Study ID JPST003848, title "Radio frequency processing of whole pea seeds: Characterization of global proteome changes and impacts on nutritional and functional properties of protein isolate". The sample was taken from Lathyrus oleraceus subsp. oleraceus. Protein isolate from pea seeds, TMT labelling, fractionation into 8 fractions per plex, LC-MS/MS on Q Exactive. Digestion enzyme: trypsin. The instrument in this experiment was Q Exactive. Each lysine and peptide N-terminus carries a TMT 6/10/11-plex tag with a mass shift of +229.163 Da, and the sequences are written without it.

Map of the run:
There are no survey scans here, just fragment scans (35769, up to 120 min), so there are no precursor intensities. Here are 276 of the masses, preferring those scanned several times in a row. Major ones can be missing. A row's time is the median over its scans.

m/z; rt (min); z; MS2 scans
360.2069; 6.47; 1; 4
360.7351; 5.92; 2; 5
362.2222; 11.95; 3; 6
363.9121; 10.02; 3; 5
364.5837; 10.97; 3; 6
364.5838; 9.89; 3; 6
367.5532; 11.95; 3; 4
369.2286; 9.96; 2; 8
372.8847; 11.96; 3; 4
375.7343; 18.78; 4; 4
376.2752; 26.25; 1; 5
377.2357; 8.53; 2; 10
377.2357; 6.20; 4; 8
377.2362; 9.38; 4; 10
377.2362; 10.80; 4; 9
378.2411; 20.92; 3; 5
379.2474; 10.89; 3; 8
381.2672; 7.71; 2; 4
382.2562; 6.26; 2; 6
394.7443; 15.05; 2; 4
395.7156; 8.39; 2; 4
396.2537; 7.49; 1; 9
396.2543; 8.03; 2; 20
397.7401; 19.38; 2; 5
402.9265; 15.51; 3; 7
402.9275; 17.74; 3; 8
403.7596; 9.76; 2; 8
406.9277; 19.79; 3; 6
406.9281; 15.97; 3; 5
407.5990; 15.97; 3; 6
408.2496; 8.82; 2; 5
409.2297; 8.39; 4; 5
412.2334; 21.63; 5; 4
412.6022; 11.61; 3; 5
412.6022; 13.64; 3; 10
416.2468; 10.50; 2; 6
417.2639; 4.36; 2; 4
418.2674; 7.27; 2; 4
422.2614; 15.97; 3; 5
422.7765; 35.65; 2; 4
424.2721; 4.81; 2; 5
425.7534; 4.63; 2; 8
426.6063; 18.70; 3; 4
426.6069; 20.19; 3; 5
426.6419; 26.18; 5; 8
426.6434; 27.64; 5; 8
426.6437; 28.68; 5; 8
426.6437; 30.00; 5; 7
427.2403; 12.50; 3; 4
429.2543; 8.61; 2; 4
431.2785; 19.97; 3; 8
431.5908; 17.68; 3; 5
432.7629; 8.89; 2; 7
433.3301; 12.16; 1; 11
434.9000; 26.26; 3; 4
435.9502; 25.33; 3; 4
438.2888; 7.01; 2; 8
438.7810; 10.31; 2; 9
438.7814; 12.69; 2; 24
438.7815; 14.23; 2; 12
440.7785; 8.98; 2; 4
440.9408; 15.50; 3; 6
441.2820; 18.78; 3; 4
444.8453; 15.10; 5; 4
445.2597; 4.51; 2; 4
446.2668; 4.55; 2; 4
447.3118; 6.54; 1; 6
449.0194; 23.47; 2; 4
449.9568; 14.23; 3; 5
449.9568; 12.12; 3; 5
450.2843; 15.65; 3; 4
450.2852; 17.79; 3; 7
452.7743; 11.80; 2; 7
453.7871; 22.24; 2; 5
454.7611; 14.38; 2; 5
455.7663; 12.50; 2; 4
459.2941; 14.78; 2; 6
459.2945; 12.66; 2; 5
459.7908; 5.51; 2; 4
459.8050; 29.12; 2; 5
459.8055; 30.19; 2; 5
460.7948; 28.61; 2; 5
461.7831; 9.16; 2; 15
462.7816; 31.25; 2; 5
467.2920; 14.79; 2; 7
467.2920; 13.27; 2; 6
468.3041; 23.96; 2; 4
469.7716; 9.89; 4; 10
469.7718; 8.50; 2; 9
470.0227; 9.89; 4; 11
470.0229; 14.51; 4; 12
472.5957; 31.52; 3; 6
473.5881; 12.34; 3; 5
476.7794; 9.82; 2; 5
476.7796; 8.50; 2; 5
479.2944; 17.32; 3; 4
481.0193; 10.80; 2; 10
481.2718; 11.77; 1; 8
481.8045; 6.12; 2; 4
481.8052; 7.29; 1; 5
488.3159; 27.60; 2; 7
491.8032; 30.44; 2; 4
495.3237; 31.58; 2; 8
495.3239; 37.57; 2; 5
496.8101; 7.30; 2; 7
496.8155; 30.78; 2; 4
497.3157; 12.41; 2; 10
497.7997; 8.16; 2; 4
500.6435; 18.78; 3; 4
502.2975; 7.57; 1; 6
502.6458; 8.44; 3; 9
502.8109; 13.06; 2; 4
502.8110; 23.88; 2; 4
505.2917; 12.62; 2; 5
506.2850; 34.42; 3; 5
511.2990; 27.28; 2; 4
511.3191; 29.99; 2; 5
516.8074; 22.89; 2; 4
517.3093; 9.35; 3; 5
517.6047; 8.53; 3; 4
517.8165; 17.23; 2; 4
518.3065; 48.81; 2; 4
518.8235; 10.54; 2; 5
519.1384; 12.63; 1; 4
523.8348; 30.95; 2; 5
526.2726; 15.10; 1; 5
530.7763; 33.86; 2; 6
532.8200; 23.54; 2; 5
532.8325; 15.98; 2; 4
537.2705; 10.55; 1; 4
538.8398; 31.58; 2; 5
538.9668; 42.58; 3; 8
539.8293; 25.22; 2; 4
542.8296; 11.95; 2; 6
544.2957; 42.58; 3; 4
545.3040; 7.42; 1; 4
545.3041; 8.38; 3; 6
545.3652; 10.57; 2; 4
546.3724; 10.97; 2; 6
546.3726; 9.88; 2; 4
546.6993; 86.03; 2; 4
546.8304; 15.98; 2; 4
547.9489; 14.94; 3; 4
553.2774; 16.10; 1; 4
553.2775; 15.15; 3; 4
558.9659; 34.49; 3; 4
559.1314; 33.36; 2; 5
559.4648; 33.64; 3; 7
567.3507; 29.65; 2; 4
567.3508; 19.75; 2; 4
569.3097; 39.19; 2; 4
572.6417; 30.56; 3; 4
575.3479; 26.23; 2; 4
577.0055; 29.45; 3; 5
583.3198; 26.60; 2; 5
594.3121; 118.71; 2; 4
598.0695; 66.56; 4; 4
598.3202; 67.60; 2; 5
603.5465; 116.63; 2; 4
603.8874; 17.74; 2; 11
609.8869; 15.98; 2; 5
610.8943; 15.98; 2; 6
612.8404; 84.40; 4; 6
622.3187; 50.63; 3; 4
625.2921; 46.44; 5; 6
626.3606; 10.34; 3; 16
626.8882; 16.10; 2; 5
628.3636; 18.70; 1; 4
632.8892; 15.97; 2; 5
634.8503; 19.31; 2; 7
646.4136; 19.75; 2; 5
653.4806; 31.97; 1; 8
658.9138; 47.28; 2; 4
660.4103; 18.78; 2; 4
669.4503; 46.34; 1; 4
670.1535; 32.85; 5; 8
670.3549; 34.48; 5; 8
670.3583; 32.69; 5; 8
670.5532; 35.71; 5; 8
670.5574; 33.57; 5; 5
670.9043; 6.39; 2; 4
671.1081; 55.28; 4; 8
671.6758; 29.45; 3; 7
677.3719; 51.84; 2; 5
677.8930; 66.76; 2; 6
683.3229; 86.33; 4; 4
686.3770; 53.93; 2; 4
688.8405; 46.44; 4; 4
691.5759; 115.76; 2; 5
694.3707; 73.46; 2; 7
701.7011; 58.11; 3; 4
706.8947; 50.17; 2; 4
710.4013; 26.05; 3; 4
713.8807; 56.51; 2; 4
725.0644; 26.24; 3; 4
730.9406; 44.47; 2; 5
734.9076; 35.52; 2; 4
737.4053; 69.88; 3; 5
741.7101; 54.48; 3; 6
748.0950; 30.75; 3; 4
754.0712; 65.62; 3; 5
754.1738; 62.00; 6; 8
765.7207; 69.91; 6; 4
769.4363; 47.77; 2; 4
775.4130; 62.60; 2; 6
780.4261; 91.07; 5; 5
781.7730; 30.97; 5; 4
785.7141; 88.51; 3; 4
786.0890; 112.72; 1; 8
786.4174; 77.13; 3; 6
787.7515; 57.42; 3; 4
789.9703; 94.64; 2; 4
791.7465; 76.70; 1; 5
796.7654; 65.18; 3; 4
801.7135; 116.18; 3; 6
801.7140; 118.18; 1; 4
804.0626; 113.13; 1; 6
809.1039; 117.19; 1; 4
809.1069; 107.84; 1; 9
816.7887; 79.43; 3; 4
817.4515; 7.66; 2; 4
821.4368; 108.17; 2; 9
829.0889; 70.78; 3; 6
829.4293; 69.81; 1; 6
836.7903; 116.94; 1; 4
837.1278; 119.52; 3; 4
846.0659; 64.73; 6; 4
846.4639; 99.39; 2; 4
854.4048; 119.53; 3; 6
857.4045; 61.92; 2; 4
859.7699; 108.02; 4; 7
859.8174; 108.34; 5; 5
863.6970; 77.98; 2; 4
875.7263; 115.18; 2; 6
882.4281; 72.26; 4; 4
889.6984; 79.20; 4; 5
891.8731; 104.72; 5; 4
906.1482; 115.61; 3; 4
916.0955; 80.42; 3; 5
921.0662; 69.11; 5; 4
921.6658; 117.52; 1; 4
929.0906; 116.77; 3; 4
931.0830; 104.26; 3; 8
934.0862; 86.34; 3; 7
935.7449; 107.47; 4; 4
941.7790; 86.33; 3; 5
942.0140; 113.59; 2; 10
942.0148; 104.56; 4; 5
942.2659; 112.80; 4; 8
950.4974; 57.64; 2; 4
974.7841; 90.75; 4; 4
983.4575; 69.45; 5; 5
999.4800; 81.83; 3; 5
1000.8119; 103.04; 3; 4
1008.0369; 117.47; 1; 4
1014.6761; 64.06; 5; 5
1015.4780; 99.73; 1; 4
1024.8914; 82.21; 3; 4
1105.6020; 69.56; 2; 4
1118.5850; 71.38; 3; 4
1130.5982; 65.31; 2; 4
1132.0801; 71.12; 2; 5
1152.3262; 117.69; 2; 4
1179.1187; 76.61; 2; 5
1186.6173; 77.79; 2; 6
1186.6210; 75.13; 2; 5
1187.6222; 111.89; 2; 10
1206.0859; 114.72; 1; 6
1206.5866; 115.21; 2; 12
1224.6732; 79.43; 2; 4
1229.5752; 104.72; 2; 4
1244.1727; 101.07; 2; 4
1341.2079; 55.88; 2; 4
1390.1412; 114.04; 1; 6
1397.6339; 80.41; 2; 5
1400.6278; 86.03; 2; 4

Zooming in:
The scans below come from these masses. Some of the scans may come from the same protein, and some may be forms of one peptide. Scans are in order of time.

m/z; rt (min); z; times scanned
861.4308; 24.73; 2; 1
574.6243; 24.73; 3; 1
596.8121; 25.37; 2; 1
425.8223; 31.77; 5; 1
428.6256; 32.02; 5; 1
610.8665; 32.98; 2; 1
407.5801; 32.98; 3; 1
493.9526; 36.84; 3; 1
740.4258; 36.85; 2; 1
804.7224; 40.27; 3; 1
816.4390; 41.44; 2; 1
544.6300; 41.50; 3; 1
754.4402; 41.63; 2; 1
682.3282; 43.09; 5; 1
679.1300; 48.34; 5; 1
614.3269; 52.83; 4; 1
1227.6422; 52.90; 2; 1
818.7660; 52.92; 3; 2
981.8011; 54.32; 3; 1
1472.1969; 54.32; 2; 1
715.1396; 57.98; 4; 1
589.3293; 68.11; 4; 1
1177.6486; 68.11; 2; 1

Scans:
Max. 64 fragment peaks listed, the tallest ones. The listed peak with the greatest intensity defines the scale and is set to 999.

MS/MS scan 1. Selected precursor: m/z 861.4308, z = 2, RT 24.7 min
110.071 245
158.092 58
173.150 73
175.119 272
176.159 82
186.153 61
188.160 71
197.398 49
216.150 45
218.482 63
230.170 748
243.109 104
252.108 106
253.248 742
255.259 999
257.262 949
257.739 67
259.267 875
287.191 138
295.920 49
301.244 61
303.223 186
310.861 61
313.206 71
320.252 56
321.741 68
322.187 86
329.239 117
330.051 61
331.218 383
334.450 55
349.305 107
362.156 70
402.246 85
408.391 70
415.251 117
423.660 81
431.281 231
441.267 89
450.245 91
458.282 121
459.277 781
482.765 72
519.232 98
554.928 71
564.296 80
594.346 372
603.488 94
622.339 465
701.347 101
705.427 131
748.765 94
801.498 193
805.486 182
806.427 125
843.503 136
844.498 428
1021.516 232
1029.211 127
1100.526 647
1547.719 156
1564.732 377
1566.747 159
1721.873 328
Fragment annotation:
y1 +R: 175.119
y2 +F: 322.187
y3 +Q: 450.245
y5 +HN: 701.347
y10: 1100.526
b1 +T: 331.218
b2 +Q: 459.277
b3 +Y: 622.339
b5 +PS: 806.427
b8 +AGS: 1021.516
y1-NH3: 158.092
b2-H2O: 441.267
a1: 303.223
a2: 431.281
a3: 594.346
imm H: 110.071
intact tag: 230.170
ID: TQYPSAGSHNQFR
Confidence: 99%

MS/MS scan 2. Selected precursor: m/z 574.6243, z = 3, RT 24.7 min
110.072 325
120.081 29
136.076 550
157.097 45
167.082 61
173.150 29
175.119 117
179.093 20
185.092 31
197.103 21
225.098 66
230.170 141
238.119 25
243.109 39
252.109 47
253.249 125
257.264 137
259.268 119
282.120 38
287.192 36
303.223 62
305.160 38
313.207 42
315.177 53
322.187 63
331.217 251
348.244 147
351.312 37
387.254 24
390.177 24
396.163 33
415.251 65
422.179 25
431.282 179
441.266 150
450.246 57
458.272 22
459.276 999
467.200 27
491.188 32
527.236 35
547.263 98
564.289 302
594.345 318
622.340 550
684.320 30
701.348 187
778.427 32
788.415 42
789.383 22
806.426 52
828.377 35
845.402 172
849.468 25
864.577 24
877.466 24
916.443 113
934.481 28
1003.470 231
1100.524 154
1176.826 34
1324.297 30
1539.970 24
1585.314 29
Same neutral mass as scan 1, in a different charge state and at about the same time. Recurring here: scan 1's b2, b3, b5, y1, y2, y3, y5 and y10.
Fragment annotation:
y1 +R: 175.119
y2 +F: 322.187
y3 +Q: 450.246
y4 +N: 564.289
y5 +H: 701.348
y7 +GS: 845.402
y8 +A: 916.443
y9 +S: 1003.470
y10 +P: 1100.524
b1 +T: 331.217
b2 +Q: 459.276
b3 +Y: 622.340
b5 +PS: 806.426
b6 +A: 877.466
b7 +G: 934.481
y2-NH3: 305.160
y4-NH3: 547.263
y5-NH3: 684.320
y7-NH3: 828.377
b2-H2O: 441.266
b5-H2O: 788.415
a1: 303.223
a2: 431.282
a3: 594.345
a5: 778.427
a6: 849.468
internal PS-CO: 157.097
internal PS-H2O: 167.082
internal PS: 185.092
internal SH-CO: 197.103
internal SH: 225.098
internal NQ: 243.109
internal HN: 252.109
internal GSH: 282.120
internal NQF: 390.177
internal GSHN: 396.163
internal SHNQ: 467.200
internal HNQF: 527.236
imm H: 110.072
imm F: 120.081
imm Y: 136.076
intact tag: 230.170
ID: TQYPSAGSHNQFR
Confidence: 99%

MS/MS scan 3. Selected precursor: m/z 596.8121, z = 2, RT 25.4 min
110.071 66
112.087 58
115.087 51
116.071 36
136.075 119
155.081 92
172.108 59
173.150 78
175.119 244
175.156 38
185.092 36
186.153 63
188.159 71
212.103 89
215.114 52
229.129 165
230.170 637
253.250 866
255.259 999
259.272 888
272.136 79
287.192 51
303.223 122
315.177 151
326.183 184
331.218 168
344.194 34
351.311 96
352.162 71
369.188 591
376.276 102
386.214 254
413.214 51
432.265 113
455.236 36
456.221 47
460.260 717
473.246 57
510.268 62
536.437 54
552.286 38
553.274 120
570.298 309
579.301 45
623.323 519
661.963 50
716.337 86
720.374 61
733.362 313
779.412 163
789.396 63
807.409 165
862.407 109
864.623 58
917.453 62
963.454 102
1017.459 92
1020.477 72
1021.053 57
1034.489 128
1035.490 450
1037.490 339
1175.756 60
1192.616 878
Fragment annotation:
y1 +R: 175.119
y4 +PGG: 386.214
y5 +S: 473.246
y6 +P: 570.298
y7 +Y: 733.362
y8 +E: 862.407
b1 +T: 331.218
b2 +E: 460.260
b3 +Y: 623.323
b4 +P: 720.374
b5 +S: 807.409
y2-NH3: 215.114
y3-NH3: 272.136
y4-NH3: 369.188
y5-H2O: 455.236
y5-NH3: 456.221
y6-H2O: 552.286
y6-NH3: 553.274
y7-NH3: 716.337
b5-H2O: 789.396
a1: 303.223
a2: 432.265
a5: 779.412
precursor: 1192.616
internal PGG: 212.103
imm R-NH3: 112.087
imm Y: 136.075
intact tag: 230.170
ID: TEYPSPGGR
Confidence: 99%

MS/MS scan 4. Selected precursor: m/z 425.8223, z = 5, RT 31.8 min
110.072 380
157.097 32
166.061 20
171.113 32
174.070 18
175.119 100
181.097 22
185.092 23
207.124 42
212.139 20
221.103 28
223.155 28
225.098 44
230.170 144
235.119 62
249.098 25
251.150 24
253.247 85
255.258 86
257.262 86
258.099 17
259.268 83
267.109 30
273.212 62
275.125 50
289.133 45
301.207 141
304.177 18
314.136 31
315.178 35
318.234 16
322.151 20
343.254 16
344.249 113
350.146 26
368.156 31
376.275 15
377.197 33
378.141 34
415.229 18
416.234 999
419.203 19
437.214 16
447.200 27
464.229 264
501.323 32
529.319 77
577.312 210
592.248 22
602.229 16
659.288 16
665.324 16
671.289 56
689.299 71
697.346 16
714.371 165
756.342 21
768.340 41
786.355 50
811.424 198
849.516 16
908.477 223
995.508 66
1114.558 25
Fragment annotation:
y1 +R: 175.119
y3 +AM: 377.197
y4 +S: 464.229
y5 +I: 577.312
y6 +H: 714.371
y7 +P: 811.424
y8 +P: 908.477
y9 +S: 995.508
b1 +A: 301.207
b2 +D: 416.234
b3 +L: 529.319
y2-NH3: 289.133
y4-NH3: 447.200
y6-NH3: 697.346
y10-H2O: 1114.558
a1: 273.212
a3: 501.323
internal SP-CO: 157.097
internal SP: 185.092
internal PH-CO: 207.124
internal HI-CO: 223.155
internal HS: 225.098
internal PH: 235.119
internal EH-H2O: 249.098
internal HI: 251.150
internal EH: 267.109
internal HH: 275.125
internal HSP: 322.151
internal TEH-H2O: 350.146
internal TEH: 368.156
internal HSPP: 419.203
internal PTEHHS: 689.299
imm H: 110.072
intact tag: 230.170
ID: ADLPTEHHSPPHISAMR
Confidence: 99%

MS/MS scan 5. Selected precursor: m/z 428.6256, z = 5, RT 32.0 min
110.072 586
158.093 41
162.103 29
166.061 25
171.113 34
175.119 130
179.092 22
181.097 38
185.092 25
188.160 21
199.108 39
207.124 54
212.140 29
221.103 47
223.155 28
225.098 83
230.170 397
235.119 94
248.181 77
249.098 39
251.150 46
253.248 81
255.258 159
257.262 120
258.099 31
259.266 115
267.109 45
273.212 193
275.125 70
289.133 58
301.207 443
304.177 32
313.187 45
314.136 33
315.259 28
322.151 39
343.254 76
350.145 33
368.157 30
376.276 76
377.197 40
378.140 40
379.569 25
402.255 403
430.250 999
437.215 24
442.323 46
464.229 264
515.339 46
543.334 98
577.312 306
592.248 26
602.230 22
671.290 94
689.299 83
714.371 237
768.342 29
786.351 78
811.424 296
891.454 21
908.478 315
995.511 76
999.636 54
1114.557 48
Fragment annotation:
y1 +R: 175.119
y3 +AM: 377.197
y4 +S: 464.229
y5 +L: 577.312
y6 +H: 714.371
y7 +P: 811.424
y8 +P: 908.478
y9 +S: 995.511
b1 +A: 301.207
b2 +E: 430.250
b3 +L: 543.334
y1-NH3: 158.093
y2-NH3: 289.133
y8-NH3: 891.454
y10-H2O: 1114.557
a1: 273.212
a2: 402.255
a3: 515.339
internal PT-CO: 171.113
internal PT-H2O: 181.097
internal SP: 185.092
internal PT: 199.108
internal PH-CO: 207.124
internal HL-CO: 223.155
internal HS: 225.098
internal PH: 235.119
internal EH-H2O: 249.098
internal HL: 251.150
internal EH: 267.109
internal HH: 275.125
internal HSP: 322.151
internal TEH-H2O: 350.145
internal TEH: 368.157
internal PTEHHS: 689.299
imm H: 110.072
intact tag: 230.170
ID: AELPTEHHSPPHLSAMR
Confidence: 99%

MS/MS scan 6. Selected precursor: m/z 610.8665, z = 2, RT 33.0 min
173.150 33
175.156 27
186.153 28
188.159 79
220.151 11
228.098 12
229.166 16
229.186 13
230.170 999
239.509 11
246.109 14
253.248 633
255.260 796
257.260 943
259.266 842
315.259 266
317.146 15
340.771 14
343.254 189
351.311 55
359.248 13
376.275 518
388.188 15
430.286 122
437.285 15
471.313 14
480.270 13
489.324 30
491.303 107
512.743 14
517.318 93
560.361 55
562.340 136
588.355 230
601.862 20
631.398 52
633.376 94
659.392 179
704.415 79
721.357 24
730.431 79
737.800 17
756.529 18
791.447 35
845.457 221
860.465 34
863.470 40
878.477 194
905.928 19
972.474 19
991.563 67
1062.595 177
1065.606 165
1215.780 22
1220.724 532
Fragment annotation:
y1 +K: 376.275
y2 +D: 491.303
y3 +A: 562.340
y4 +A: 633.376
y5 +A: 704.415
y6 +S: 791.447
y7 +S: 878.477
b1 +I: 343.254
b2 +S: 430.286
b3 +S: 517.318
b4 +A: 588.355
b5 +A: 659.392
b6 +A: 730.431
b7 +D: 845.457
y1-NH3: 359.248
y7-H2O: 860.465
a1: 315.259
a3: 489.324
a4: 560.361
a5: 631.398
precursor-H2O^2: 601.862
precursor: 1220.724
internal SSA-H2O: 228.098
internal SSA: 246.109
internal SSAA: 317.146
intact tag: 230.170
ID: ISSAAADK
Confidence: 99%

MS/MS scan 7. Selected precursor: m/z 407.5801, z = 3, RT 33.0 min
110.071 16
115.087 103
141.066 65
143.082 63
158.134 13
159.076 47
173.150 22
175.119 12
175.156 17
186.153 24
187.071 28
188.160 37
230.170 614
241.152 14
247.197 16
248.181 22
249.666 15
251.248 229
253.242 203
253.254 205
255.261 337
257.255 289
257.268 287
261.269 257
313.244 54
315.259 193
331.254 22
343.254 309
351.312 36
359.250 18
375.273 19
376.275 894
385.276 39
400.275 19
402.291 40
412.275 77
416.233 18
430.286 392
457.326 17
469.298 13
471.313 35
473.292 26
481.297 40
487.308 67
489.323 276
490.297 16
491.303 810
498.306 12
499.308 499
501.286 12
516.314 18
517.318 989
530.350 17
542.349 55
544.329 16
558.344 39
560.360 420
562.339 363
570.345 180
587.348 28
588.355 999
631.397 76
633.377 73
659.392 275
The same neutral mass as scan 6, in a different charge state and at about the same time. The peaks in common include that scan's b2, b3, b4, b5, y1, y2, y3 and y4.
Fragment annotation:
y1 +K: 376.275
y2 +D: 491.303
y3 +A: 562.339
y4 +A: 633.377
b1 +I: 343.254
b2 +S: 430.286
b3 +S: 517.318
b4 +A: 588.355
b5 +A: 659.392
y1-NH3: 359.250
y2-H2O: 473.292
y3-H2O: 544.329
b2-H2O: 412.275
b3-H2O: 499.308
b4-H2O: 570.345
a1: 315.259
a2: 402.291
a3: 489.323
a4: 560.360
a5: 631.397
internal AA-CO: 115.087
internal SA-H2O: 141.066
internal AA: 143.082
internal SA: 159.076
internal AD: 187.071
intact tag: 230.170
ID: ISSAAADK
Confidence: 99%

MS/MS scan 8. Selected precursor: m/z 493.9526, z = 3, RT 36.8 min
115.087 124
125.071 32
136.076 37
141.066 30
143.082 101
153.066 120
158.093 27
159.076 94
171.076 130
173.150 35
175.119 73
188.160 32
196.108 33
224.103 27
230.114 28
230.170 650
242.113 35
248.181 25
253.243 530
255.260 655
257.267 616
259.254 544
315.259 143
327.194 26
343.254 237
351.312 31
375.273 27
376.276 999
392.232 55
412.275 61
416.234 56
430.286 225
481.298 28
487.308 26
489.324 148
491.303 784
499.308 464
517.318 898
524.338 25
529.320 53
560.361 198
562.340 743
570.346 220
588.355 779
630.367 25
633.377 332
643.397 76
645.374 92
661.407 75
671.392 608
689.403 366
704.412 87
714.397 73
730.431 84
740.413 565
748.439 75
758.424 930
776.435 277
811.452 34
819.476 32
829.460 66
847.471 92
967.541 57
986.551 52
Fragment annotation:
y1 +K: 376.276
y2 +D: 491.303
y3 +A: 562.340
y4 +A: 633.377
y5 +A: 704.412
b1 +I: 343.254
b2 +S: 430.286
b3 +S: 517.318
b4 +A: 588.355
b5 +T: 689.403
b6 +S: 776.435
b7 +A: 847.471
b2-H2O: 412.275
b3-H2O: 499.308
b4-H2O: 570.346
b5-H2O: 671.392
b6-H2O: 758.424
b7-H2O: 829.460
a1: 315.259
a3: 489.324
a4: 560.361
a5: 661.407
a6: 748.439
a7: 819.476
internal AA-CO: 115.087
internal SA-H2O: 141.066
internal AA: 143.082
internal SA: 159.076
internal SAA: 230.114
intact tag: 230.170
ID: ISSATSAAADK
Confidence: 99%

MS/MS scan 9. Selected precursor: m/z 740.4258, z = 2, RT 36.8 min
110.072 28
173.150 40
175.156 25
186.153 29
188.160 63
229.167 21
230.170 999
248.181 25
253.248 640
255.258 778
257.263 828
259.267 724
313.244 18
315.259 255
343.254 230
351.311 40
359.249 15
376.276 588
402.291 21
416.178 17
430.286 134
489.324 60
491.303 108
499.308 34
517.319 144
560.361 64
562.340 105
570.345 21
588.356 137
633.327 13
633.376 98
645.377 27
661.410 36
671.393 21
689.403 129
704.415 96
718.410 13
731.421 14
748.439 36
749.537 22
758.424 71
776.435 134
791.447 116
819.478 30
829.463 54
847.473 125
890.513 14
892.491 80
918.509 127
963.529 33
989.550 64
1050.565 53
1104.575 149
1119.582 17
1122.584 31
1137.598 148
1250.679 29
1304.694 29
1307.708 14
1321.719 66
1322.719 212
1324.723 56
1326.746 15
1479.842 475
Same neutral mass as scan 8, in a different charge state and at about the same time. Shared peaks include that scan's b5, b6, b7, y1, y2, y3, y4 and y5.
Fragment annotation:
y1 +K: 376.276
y2 +D: 491.303
y3 +A: 562.340
y4 +A: 633.376
y5 +A: 704.415
y6 +S: 791.447
y7 +T: 892.491
y8 +A: 963.529
y9 +S: 1050.565
y10 +S: 1137.598
b1 +I: 343.254
b2 +S: 430.286
b3 +S: 517.319
b4 +A: 588.356
b5 +T: 689.403
b6 +S: 776.435
b7 +A: 847.473
b8 +A: 918.509
b9 +A: 989.550
b10 +D: 1104.575
y1-NH3: 359.249
y10-H2O: 1119.582
b3-H2O: 499.308
b4-H2O: 570.345
b5-H2O: 671.393
b6-H2O: 758.424
b7-H2O: 829.463
a1: 315.259
a2: 402.291
a3: 489.324
a4: 560.361
a5: 661.410
a6: 748.439
a7: 819.478
a8: 890.513
precursor-H2O^2: 731.421
precursor: 1479.842
intact tag: 230.170
ID: ISSATSAAADK
Confidence: 99%

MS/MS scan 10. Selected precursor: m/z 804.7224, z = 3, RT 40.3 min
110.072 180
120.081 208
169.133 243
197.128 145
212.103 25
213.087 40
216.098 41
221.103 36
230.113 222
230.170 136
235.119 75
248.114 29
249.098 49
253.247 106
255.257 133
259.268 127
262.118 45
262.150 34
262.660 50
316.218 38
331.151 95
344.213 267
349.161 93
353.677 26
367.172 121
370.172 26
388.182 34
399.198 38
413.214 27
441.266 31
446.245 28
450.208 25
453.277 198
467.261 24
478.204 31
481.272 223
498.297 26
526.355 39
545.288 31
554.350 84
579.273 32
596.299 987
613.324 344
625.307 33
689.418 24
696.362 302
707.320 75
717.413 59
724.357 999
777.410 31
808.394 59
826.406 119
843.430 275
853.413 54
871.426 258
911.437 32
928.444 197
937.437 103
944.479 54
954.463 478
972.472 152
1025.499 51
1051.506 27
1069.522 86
Fragment annotation:
y2 +PN: 230.113
y3 +H: 367.172
b1 +N: 344.213
b2 +H: 481.272
b3 +D: 596.299
b4 +Q: 724.357
b5 +F: 871.426
b6 +T: 972.472
b7 +P: 1069.522
y2-H2O: 212.103
y2-NH3: 213.087
y3-H2O: 349.161
y4-NH3: 478.204
b3-NH3: 579.273
b4-H2O^2: 353.677
b5-H2O: 853.413
b6-H2O: 954.463
b7-H2O: 1051.506
a1: 316.218
a2: 453.277
a4: 696.362
a5: 843.430
a6: 944.479
internal PV-CO: 169.133
internal PV: 197.128
internal NT: 216.098
internal HP: 235.119
internal FN: 262.118
internal TSAQ: 388.182
imm H: 110.072
imm F: 120.081
intact tag: 230.170
ID: NHDQFTPVFNTSAQTQHPN
Confidence: 99%

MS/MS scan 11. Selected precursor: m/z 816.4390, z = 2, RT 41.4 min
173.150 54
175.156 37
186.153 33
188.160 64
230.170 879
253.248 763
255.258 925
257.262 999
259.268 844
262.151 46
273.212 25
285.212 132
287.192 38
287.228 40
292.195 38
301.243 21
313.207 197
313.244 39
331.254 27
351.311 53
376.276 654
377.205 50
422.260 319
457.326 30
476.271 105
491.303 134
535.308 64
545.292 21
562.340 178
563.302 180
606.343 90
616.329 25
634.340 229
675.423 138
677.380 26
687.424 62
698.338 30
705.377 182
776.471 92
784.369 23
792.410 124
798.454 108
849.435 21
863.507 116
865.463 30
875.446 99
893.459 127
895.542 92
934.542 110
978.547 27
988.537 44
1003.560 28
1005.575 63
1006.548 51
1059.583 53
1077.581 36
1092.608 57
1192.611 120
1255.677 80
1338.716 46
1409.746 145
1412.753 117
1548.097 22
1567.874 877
Fragment annotation:
y1 +K: 376.276
y2 +D: 491.303
y3 +A: 562.340
y4 +I: 675.423
y5 +T: 776.471
y6 +S: 863.507
y7 +A: 934.542
y8 +A: 1005.575
y9 +S: 1092.608
y10 +Y: 1255.677
b1 +M(+15.99): 377.205
b4 +YSA: 698.338
b2-CH4SO: 476.271
b3-CH4SO: 563.302
b4-CH4SO: 634.340
b5-CH4SO: 705.377
b6-CH4SO: 792.410
b7-CH4SO: 893.459
b9-CH4SO: 1077.581
b10-CH4SO: 1192.611
intact tag: 230.170
ID: M(+15.99)YSAASTIADK
Confidence: 99%

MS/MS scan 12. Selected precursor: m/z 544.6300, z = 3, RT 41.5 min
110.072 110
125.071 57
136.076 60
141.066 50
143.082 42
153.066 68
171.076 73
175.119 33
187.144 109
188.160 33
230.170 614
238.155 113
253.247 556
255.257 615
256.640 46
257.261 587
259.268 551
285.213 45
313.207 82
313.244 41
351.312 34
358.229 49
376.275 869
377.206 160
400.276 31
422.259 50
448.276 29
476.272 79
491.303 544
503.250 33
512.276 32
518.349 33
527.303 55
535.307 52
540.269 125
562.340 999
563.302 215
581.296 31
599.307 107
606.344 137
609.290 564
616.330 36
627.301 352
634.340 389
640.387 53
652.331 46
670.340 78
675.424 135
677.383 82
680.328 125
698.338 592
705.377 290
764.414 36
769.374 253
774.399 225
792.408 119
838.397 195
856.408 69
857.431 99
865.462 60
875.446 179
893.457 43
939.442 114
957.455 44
Same neutral mass as scan 11, in a different charge state and at about the same time. Recurring here: scan 11's b1, b4, y1, y2, y3 and y4.
Fragment annotation:
y1 +K: 376.275
y2 +D: 491.303
y3 +A: 562.340
y4 +I: 675.424
b1 +M(+15.99): 377.206
b2 +Y: 540.269
b3 +S: 627.301
b4 +A: 698.338
b5 +A: 769.374
b6 +S: 856.408
b7 +T: 957.455
b2-CH4SO: 476.272
b3-CH4SO: 563.302
b3-H2O: 609.290
b4-CH4SO: 634.340
b4-H2O: 680.328
b5-CH4SO: 705.377
b6-CH4SO: 792.408
b6-H2O: 838.397
b7-CH4SO: 893.457
b7-H2O: 939.442
a2: 512.276
a3: 599.307
a4: 670.340
internal AA: 143.082
imm Y: 136.076
intact tag: 230.170
ID: M(+15.99)YSAASTIADK
Confidence: 99%

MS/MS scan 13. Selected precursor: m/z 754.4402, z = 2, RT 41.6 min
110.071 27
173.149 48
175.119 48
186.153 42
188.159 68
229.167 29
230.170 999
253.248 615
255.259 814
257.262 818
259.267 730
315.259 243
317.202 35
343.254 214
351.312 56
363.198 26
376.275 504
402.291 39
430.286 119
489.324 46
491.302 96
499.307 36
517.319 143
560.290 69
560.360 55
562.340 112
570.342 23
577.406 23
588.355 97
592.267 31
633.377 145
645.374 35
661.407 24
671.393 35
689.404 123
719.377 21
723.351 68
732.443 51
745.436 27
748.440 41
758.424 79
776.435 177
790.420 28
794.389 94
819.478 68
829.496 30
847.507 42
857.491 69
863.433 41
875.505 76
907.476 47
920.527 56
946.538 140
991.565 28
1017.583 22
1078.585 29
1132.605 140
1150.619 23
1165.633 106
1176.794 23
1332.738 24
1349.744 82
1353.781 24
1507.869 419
Fragment annotation:
y1 +K: 376.275
y2 +D: 491.302
y3 +A: 562.340
y4 +A: 633.377
y5 +V: 732.443
y6 +S: 819.478
y7 +T: 920.527
y8 +A: 991.565
y9 +S: 1078.585
y10 +S: 1165.633
b1 +I: 343.254
b2 +S: 430.286
b3 +S: 517.319
b4 +A: 588.355
b5 +T: 689.404
b6 +S: 776.435
b7 +V: 875.505
b8 +A: 946.538
b9 +A: 1017.583
b10 +D: 1132.605
b3-H2O: 499.307
b4-H2O: 570.342
b5-H2O: 671.393
b6-H2O: 758.424
b7-H2O: 857.491
a1: 315.259
a2: 402.291
a3: 489.324
a4: 560.360
a5: 661.407
a6: 748.440
a7: 847.507
precursor-H2O^2: 745.436
precursor: 1507.869
intact tag: 230.170
ID: ISSATSVAADK
Confidence: 99%
Another precursor seems to contribute: ASGDYAIVISHNPDNDTSR/3 at m/z 754.37, with y1 175.119, y3 363.198, b4 560.290, y5 592.267, b5 723.351, b6 794.389, b7 907.476

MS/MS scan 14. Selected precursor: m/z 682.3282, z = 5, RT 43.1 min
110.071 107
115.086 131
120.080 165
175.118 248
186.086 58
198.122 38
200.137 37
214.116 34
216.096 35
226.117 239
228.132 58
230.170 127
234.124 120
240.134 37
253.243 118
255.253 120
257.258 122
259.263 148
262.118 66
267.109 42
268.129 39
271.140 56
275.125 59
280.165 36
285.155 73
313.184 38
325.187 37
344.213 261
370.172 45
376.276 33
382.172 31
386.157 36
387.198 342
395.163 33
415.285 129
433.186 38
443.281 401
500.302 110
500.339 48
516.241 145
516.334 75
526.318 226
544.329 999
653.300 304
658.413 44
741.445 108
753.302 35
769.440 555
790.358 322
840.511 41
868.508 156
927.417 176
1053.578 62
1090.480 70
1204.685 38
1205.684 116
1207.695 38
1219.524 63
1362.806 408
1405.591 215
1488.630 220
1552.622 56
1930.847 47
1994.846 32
Fragment annotation:
y1 +R: 175.118
y3 +PD: 387.198
y4 +E: 516.241
y5 +H: 653.300
y6 +H: 790.358
y7 +H: 927.417
y8 +Y: 1090.480
y9 +E: 1219.524
y11 +GE: 1405.591
y12 +M(+15.99): 1552.622
y17: 1994.846
b1 +N: 344.213
b2 +V: 443.281
b3 +T: 544.329
b5 +PQ: 769.440
b6 +V: 868.508
y3-NH3: 370.172
y12-CH4SO: 1488.630
y17-CH4SO: 1930.847
b3-H2O: 526.318
a2: 415.285
a3: 516.334
a5: 741.445
a6: 840.511
internal QG: 186.086
internal PQ-CO: 198.122
internal QV-CO: 200.137
internal VN: 214.116
internal TN: 216.096
internal PQ: 226.117
internal QV: 228.132
internal NF-CO: 234.124
internal NF: 262.118
internal HE: 267.109
internal GVN: 271.140
internal HH: 275.125
internal VQG: 285.155
internal PQV: 325.187
imm H: 110.071
imm F: 120.080
intact tag: 230.170
ID: NVTPQVQGVNFGGTNIM(+15.99)GEEYHHHEPDR
Confidence: 99%

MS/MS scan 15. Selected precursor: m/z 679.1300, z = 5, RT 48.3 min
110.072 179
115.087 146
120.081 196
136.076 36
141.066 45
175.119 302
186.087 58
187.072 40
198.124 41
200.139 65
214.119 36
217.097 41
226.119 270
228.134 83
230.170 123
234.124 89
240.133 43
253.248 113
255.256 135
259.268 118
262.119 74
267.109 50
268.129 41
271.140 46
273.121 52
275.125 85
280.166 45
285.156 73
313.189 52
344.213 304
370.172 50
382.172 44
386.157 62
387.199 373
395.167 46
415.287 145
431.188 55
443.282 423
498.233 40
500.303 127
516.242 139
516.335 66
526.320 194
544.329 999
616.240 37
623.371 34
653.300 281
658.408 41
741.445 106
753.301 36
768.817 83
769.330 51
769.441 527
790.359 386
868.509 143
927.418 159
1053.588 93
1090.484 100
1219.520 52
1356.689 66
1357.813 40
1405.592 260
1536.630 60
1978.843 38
Against scan 14, this peptide measures about 15.99 Da lighter. The peaks in common include that scan's y3, y4, y5, y6, y7, y8, y9 and y11. Moved by the same mass: that scan's y12 to 1536.630, y17 to 1978.843.
Fragment annotation:
y1 +R: 175.119
y3 +PD: 387.199
y4 +E: 516.242
y5 +H: 653.300
y6 +H: 790.359
y7 +H: 927.418
y8 +Y: 1090.484
y9 +E: 1219.520
y11 +GE: 1405.592
y12 +M: 1536.630
y12^2: 768.817
y17: 1978.843
b1 +N: 344.213
b2 +V: 443.282
b3 +T: 544.329
b5 +PQ: 769.441
b6 +V: 868.509
b8 +QG: 1053.588
y2-NH3: 273.121
y3-NH3: 370.172
y4-H2O: 498.233
b3-H2O: 526.320
b4-H2O: 623.371
a2: 415.287
a3: 516.335
a5: 741.445
internal QG: 186.087
internal GE: 187.072
internal PQ-CO: 198.124
internal QV-CO: 200.139
internal VN: 214.119
internal PQ: 226.119
internal QV: 228.134
internal NF-CO: 234.124
internal NF: 262.119
internal HE: 267.109
internal GVN: 271.140
internal HH: 275.125
internal VQG: 285.156
imm H: 110.072
imm F: 120.081
imm Y: 136.076
intact tag: 230.170
ID: NVTPQVQGVNFGGTNIMGEEYHHHEPDR
Confidence: 99%

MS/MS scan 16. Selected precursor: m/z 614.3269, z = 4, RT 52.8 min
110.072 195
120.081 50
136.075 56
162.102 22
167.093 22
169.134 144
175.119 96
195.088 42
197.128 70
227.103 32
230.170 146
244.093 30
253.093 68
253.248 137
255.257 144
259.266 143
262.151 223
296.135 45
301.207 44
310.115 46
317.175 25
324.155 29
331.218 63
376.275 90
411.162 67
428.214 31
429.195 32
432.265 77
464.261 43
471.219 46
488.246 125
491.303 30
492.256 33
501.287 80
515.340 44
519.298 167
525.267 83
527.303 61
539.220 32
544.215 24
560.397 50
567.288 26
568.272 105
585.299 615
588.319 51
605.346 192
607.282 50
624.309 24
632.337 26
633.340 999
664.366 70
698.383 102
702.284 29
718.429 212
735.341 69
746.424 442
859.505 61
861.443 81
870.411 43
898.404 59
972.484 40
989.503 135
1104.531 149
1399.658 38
Fragment annotation:
y1 +R: 175.119
y2 +S: 262.151
y4 +PE: 488.246
y5 +P: 585.299
y6 +L: 698.383
y7 +Y: 861.443
y8 +Q: 989.503
y9 +D: 1104.531
y12 +TGH: 1399.658
b1 +T: 331.218
b2 +T: 432.265
b3 +S: 519.298
b4 +N: 633.340
b5 +L: 746.424
b6 +L: 859.505
y4-NH3: 471.219
y5-H2O: 567.288
y5-NH3: 568.272
y8-NH3: 972.484
b3-H2O: 501.287
a3: 491.303
a4: 605.346
a5: 718.429
internal GH-CO: 167.093
internal PV-CO: 169.134
internal GH: 195.088
internal PV: 197.128
internal PE: 227.103
internal DQ: 244.093
internal HD: 253.093
internal TGH: 296.135
internal GHD: 310.115
internal PPE: 324.155
internal TGHD: 411.162
internal PVTGH: 492.256
internal HDQY: 544.215
internal PVTGHD: 607.282
imm H: 110.072
imm Y: 136.075
intact tag: 230.170
ID: TTSNLLPVTGHDQYLPPESR
Confidence: 99%

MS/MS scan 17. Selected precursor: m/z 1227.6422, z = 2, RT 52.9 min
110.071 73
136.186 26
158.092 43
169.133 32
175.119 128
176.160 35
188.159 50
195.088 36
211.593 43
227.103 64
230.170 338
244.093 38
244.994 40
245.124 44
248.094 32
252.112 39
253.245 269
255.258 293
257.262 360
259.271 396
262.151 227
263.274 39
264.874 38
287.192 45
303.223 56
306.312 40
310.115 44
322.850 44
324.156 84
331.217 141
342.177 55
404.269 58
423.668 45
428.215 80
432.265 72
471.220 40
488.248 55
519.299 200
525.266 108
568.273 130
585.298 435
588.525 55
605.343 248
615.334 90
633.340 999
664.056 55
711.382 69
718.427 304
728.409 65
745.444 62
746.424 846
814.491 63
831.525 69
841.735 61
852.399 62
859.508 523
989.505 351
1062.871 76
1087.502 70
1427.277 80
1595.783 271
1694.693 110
Same neutral mass as scan 16, in a different charge state and at about the same time. Shared peaks include that scan's b4, b5, b6, y1, y2, y4, y5 and y8.
Fragment annotation:
y1 +R: 175.119
y2 +S: 262.151
y4 +PE: 488.248
y5 +P: 585.298
y8 +QYL: 989.505
y14: 1595.783
b1 +T: 331.217
b2 +T: 432.265
b3 +S: 519.299
b4 +N: 633.340
b5 +L: 746.424
b6 +L: 859.508
y1-NH3: 158.092
y2-NH3: 245.124
y4-NH3: 471.220
y5-NH3: 568.273
y9-NH3: 1087.502
b4-H2O: 615.334
b5-H2O: 728.409
a1: 303.223
a2: 404.269
a4: 605.343
a5: 718.427
internal GH: 195.088
internal PE: 227.103
internal DQ: 244.093
internal GHD: 310.115
internal PPE: 324.156
imm H: 110.071
intact tag: 230.170
ID: TTSNLLPVTGHDQYLPPESR
Confidence: 99%

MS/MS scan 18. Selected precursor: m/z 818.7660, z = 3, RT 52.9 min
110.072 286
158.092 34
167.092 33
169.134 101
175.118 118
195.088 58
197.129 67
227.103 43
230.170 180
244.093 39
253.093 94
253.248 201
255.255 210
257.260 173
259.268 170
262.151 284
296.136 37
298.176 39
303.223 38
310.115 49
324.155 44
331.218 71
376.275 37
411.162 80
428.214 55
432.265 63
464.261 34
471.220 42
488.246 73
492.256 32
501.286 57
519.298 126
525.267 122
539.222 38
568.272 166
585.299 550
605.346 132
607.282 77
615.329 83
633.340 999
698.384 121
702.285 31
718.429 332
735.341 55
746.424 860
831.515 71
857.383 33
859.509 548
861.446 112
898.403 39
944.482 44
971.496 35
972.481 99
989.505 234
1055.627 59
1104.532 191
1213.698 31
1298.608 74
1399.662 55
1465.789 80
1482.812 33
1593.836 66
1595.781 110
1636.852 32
The same neutral mass as scan 16, at another charge and at about the same time. Recurring here: scan 16's y2, y4, y5, y6, y7, y8, y9 and y12.
Fragment annotation:
y1 +R: 175.118
y2 +S: 262.151
y4 +PE: 488.246
y5 +P: 585.299
y6 +L: 698.384
y7 +Y: 861.446
y8 +Q: 989.505
y9 +D: 1104.532
y11 +GH: 1298.608
y12 +T: 1399.662
y14 +PV: 1595.781
b1 +T: 331.218
b2 +T: 432.265
b3 +S: 519.298
b4 +N: 633.340
b5 +L: 746.424
b6 +L: 859.509
b8 +PV: 1055.627
b10 +TG: 1213.698
b12 +HD: 1465.789
b13 +Q: 1593.836
y1-NH3: 158.092
y4-NH3: 471.220
y5-NH3: 568.272
y8-H2O: 971.496
y8-NH3: 972.481
b3-H2O: 501.286
b4-H2O: 615.329
a1: 303.223
a4: 605.346
a5: 718.429
a6: 831.515
internal GH-CO: 167.092
internal PV-CO: 169.134
internal GH: 195.088
internal PV: 197.129
internal PE: 227.103
internal DQ: 244.093
internal HD: 253.093
internal TGH: 296.136
internal PVT: 298.176
internal GHD: 310.115
internal PPE: 324.155
internal TGHD: 411.162
internal PVTGH: 492.256
internal PVTGHD: 607.282
imm H: 110.072
intact tag: 230.170
ID: TTSNLLPVTGHDQYLPPESR
Confidence: 99%

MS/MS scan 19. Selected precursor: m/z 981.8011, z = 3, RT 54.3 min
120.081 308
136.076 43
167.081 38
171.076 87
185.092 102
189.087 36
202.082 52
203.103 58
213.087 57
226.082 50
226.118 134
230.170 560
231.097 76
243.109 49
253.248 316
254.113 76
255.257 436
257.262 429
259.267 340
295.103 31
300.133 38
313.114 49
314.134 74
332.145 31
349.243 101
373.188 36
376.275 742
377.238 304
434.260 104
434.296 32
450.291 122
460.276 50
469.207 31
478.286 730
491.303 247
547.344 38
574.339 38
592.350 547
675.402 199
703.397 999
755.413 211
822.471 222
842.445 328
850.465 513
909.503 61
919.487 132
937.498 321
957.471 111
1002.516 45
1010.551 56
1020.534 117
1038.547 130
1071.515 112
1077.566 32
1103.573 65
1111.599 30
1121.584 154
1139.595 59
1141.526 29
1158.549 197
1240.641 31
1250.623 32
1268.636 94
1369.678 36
Fragment annotation:
y1 +K: 376.275
y2 +D: 491.303
y3 +T: 592.350
y4 +Y: 755.413
y5 +S: 842.445
y6 +D: 957.471
y7 +N: 1071.515
y8 +S: 1158.549
b1 +F: 377.238
b2 +T: 478.286
b4 +PQ: 703.397
b5 +F: 850.465
b6 +S: 937.498
b7 +T: 1038.547
b8 +T: 1139.595
b9 +E: 1268.636
b10 +T: 1369.678
y3-H2O: 574.339
y8-NH3: 1141.526
b2-H2O: 460.276
b6-H2O: 919.487
b7-H2O: 1020.534
b8-H2O: 1121.584
b9-H2O: 1250.623
a1: 349.243
a2: 450.291
a3: 547.344
a4: 675.402
a5: 822.471
a6: 909.503
a7: 1010.551
a8: 1111.599
a9: 1240.641
internal ST-H2O: 171.076
internal TT-H2O: 185.092
internal ST: 189.087
internal SN: 202.082
internal TT: 203.103
internal TE-H2O: 213.087
internal PQ: 226.118
internal TE: 231.097
internal NQ: 243.109
internal TTE-H2O: 314.134
internal TTE: 332.145
internal PQF: 373.188
imm F: 120.081
imm Y: 136.076
intact tag: 230.170
ID: FTPQFSTTETSSNQSNDSYTDK
Confidence: 99%

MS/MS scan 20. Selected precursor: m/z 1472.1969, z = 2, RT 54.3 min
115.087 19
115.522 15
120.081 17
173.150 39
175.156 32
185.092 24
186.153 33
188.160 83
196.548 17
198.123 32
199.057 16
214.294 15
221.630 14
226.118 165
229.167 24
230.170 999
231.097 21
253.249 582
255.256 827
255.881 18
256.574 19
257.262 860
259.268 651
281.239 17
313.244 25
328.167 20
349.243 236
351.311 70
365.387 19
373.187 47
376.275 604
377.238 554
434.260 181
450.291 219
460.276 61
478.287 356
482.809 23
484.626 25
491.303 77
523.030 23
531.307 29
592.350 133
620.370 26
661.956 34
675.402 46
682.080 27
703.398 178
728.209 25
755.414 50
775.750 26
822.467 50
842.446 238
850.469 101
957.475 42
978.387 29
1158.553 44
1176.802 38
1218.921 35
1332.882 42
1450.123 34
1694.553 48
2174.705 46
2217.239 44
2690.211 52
The same neutral mass as scan 19, at another charge and at about the same time. The peaks in common include scan 19's b5, y1, y2, y3, y4, y5, y6 and y8.
Fragment annotation:
y1 +K: 376.275
y2 +D: 491.303
y3 +T: 592.350
y4 +Y: 755.414
y5 +S: 842.446
y6 +D: 957.475
y8 +SN: 1158.553
b1 +F: 377.238
b2 +T: 478.287
b4 +PQ: 703.398
b5 +F: 850.469
b2-H2O: 460.276
a1: 349.243
a2: 450.291
a4: 675.402
a5: 822.467
internal PQF: 373.187
imm F: 120.081
intact tag: 230.170
ID: FTPQFSTTETSSNQSNDSYTDK
Confidence: 99%

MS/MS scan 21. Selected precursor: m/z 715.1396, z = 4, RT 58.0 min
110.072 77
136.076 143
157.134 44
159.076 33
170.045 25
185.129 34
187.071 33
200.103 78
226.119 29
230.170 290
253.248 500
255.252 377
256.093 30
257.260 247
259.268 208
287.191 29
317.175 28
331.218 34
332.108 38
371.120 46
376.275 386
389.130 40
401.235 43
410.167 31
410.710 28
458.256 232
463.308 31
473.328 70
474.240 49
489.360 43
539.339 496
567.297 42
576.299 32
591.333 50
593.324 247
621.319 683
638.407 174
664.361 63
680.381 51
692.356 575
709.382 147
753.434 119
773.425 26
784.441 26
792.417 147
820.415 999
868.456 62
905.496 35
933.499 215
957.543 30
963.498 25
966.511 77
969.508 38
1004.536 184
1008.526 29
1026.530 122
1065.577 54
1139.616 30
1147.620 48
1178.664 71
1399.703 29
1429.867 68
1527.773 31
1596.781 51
Fragment annotation:
y1 +K: 376.275
y2 +I: 489.360
b1 +T: 331.218
b3 +PY: 591.333
b7: 963.498
b9 +IA: 1147.620
b11 +HD: 1399.703
b12 +Q: 1527.773
b13-H2O: 1596.781
imm H: 110.072
imm Y: 136.076
intact tag: 230.170
ID: TPYPSSTIAHDQSLPQLSSEIK
Confidence: 90%
Another precursor seems to contribute: GNGYAQIAIGTDDVYK/3 at m/z 715.05, with b2 401.235, b3 458.256, y2 539.339, b4 621.319, y3 638.407, b5 692.356, y4 753.434, b6 820.415, y5 868.456, b7 933.499, y6 969.508, b8 1004.536, y7 1026.530, y8 1139.616

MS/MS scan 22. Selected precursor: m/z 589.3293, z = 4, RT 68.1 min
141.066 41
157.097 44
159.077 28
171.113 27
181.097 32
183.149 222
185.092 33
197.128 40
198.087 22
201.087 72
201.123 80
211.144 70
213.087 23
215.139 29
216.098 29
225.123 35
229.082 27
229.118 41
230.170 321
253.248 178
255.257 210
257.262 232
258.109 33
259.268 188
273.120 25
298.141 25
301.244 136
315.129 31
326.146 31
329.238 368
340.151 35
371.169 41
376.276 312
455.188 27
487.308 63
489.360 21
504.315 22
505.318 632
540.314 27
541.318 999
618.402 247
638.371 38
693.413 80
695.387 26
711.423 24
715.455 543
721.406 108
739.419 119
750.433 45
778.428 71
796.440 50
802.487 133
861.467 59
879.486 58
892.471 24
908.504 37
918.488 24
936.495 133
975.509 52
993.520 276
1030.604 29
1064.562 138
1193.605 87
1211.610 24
Fragment annotation:
y1 +K: 376.276
y2 +E: 505.318
y3 +I: 618.402
y4 +P: 715.455
y5 +S: 802.487
y7 +DI: 1030.604
b1 +V: 329.238
b3 +PD: 541.318
b4 +P: 638.371
b5 +T: 739.419
b6 +G: 796.440
b11: 1211.610
y2-H2O: 487.308
b5-H2O: 721.406
b6-H2O: 778.428
b7-H2O: 879.486
b8-H2O: 936.495
b9-H2O: 993.520
b10-H2O: 1064.562
b11-H2O: 1193.605
a1: 301.244
a5: 711.423
internal TG-H2O: 141.066
internal SP-CO: 157.097
internal TG: 159.077
internal PI-CO: 183.149
internal SP: 185.092
internal GTG-H2O: 198.087
internal AE: 201.087
internal IS: 201.123
internal PI: 211.144
internal PD: 213.087
internal GTG: 216.098
internal ID: 229.118
internal GAE: 258.109
internal GTGG: 273.120
internal GGAE: 315.129
intact tag: 230.170
ID: VPDPTGTGGAEIDISPIEK
Confidence: 99%

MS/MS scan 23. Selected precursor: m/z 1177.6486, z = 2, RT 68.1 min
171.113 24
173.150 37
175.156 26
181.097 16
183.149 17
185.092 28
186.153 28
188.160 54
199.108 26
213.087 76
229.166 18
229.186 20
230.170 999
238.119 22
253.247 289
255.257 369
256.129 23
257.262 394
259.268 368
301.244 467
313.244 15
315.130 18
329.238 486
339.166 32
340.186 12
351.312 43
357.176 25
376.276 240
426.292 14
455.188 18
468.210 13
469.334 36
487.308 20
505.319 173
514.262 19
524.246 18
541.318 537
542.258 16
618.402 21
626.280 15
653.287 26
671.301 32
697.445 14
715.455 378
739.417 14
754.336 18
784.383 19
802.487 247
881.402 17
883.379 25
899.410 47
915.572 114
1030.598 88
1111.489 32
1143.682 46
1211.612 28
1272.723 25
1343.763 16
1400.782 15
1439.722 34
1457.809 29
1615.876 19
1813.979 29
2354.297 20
The same neutral mass as scan 22, in a different charge state and at about the same time. The peaks in common include scan 22's b5, b11, y1, y2, y3, y4, y5 and y7.
Fragment annotation:
y1 +K: 376.276
y2 +E: 505.319
y3 +I: 618.402
y4 +P: 715.455
y5 +S: 802.487
y6 +I: 915.572
y7 +D: 1030.598
y8 +I: 1143.682
y9 +E: 1272.723
y10 +A: 1343.763
y11 +G: 1400.782
y12 +G: 1457.809
y14 +GT: 1615.876
y16 +PT: 1813.979
b1 +V: 329.238
b2 +P: 426.292
b3 +D: 541.318
b5 +PT: 739.417
b11: 1211.612
b13 +ID: 1439.722
y2-H2O: 487.308
y4-H2O: 697.445
a1: 301.244
precursor: 2354.297
internal PT-CO: 171.113
internal PT-H2O: 181.097
internal SP: 185.092
internal PT: 199.108
internal PD: 213.087
internal PTG-H2O: 238.119
internal PTG: 256.129
internal GGAE: 315.130
internal PIE: 340.186
internal PTGT: 357.176
internal PDPTG: 468.210
intact tag: 230.170
ID: VPDPTGTGGAEIDISPIEK
Confidence: 99%

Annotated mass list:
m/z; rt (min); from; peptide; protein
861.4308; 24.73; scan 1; TQYPSAGSHNQFR; Low-temperature-induced 65 kDa protein (A0A9D5BIT4)
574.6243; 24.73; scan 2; TQYPSAGSHNQFR; Low-temperature-induced 65 kDa protein (A0A9D5BIT4)
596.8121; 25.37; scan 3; TEYPSPGGR; Low-temperature-induced 65 kDa protein (A0A9D5BIT4)
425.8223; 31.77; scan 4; ADLPTEHHSPPHISAMR; Low-temperature-induced 65 kDa protein (A0A9D5BIT4)
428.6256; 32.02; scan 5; AELPTEHHSPPHLSAMR; Low-temperature-induced 65 kDa protein (A0A9D5BIT4)
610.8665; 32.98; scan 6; ISSAAADK; Low-temperature-induced 65 kDa protein (A0A9D5BIT4)
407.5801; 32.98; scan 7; ISSAAADK; Low-temperature-induced 65 kDa protein (A0A9D5BIT4)
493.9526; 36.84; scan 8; ISSATSAAADK; Low-temperature-induced 65 kDa protein (A0A9D5BIT4)
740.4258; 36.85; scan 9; ISSATSAAADK; Low-temperature-induced 65 kDa protein (A0A9D5BIT4)
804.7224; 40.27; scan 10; NHDQFTPVFNTSAQTQHPN; Low-temperature-induced 65 kDa protein (A0A9D5BIT4)
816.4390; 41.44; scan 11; M(+15.99)YSAASTIADK; Low-temperature-induced 65 kDa protein (A0A9D5BIT4)
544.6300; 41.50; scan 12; M(+15.99)YSAASTIADK; Low-temperature-induced 65 kDa protein (A0A9D5BIT4)
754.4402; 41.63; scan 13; ISSATSVAADK; Low-temperature-induced 65 kDa protein (A0A9D5BIT4)
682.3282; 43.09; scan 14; NVTPQVQGVNFGGTNIM(+15.99)GEEYHHHEPDR; Low-temperature-induced 65 kDa protein (A0A9D5BIT4)
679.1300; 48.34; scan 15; NVTPQVQGVNFGGTNIMGEEYHHHEPDR; Low-temperature-induced 65 kDa protein (A0A9D5BIT4)
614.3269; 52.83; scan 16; TTSNLLPVTGHDQYLPPESR; Low-temperature-induced 65 kDa protein (A0A9D5BIT4)
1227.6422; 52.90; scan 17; TTSNLLPVTGHDQYLPPESR; Low-temperature-induced 65 kDa protein (A0A9D5BIT4)
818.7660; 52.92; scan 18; TTSNLLPVTGHDQYLPPESR; Low-temperature-induced 65 kDa protein (A0A9D5BIT4)
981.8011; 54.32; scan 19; FTPQFSTTETSSNQSNDSYTDK; Low-temperature-induced 65 kDa protein (A0A9D5BIT4)
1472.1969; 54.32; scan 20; FTPQFSTTETSSNQSNDSYTDK; Low-temperature-induced 65 kDa protein (A0A9D5BIT4)
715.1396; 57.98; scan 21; TPYPSSTIAHDQSLPQLSSEIK; Low-temperature-induced 65 kDa protein (A0A9D5BIT4)
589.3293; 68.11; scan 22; VPDPTGTGGAEIDISPIEK; Low-temperature-induced 65 kDa protein (A0A9D5BIT4)
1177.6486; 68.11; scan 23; VPDPTGTGGAEIDISPIEK; Low-temperature-induced 65 kDa protein (A0A9D5BIT4)

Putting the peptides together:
- Scans 1, 2, 3, 4, 5, 6, 7, 8, 9, 10, 11, 12, 13, 14, 15, 16, 17, 18, 19, 20, 21, 22 and 23: 14 peptides of Low-temperature-induced 65 kDa protein (KIW84_012911, A0A9D5BIT4). These scans cover residues 96-123, 161-179, 222-243, 249-267, 328-347, 487-516, 547-572, 575-607, 645-652, 688-698 and 734-744 of its 1036 residues.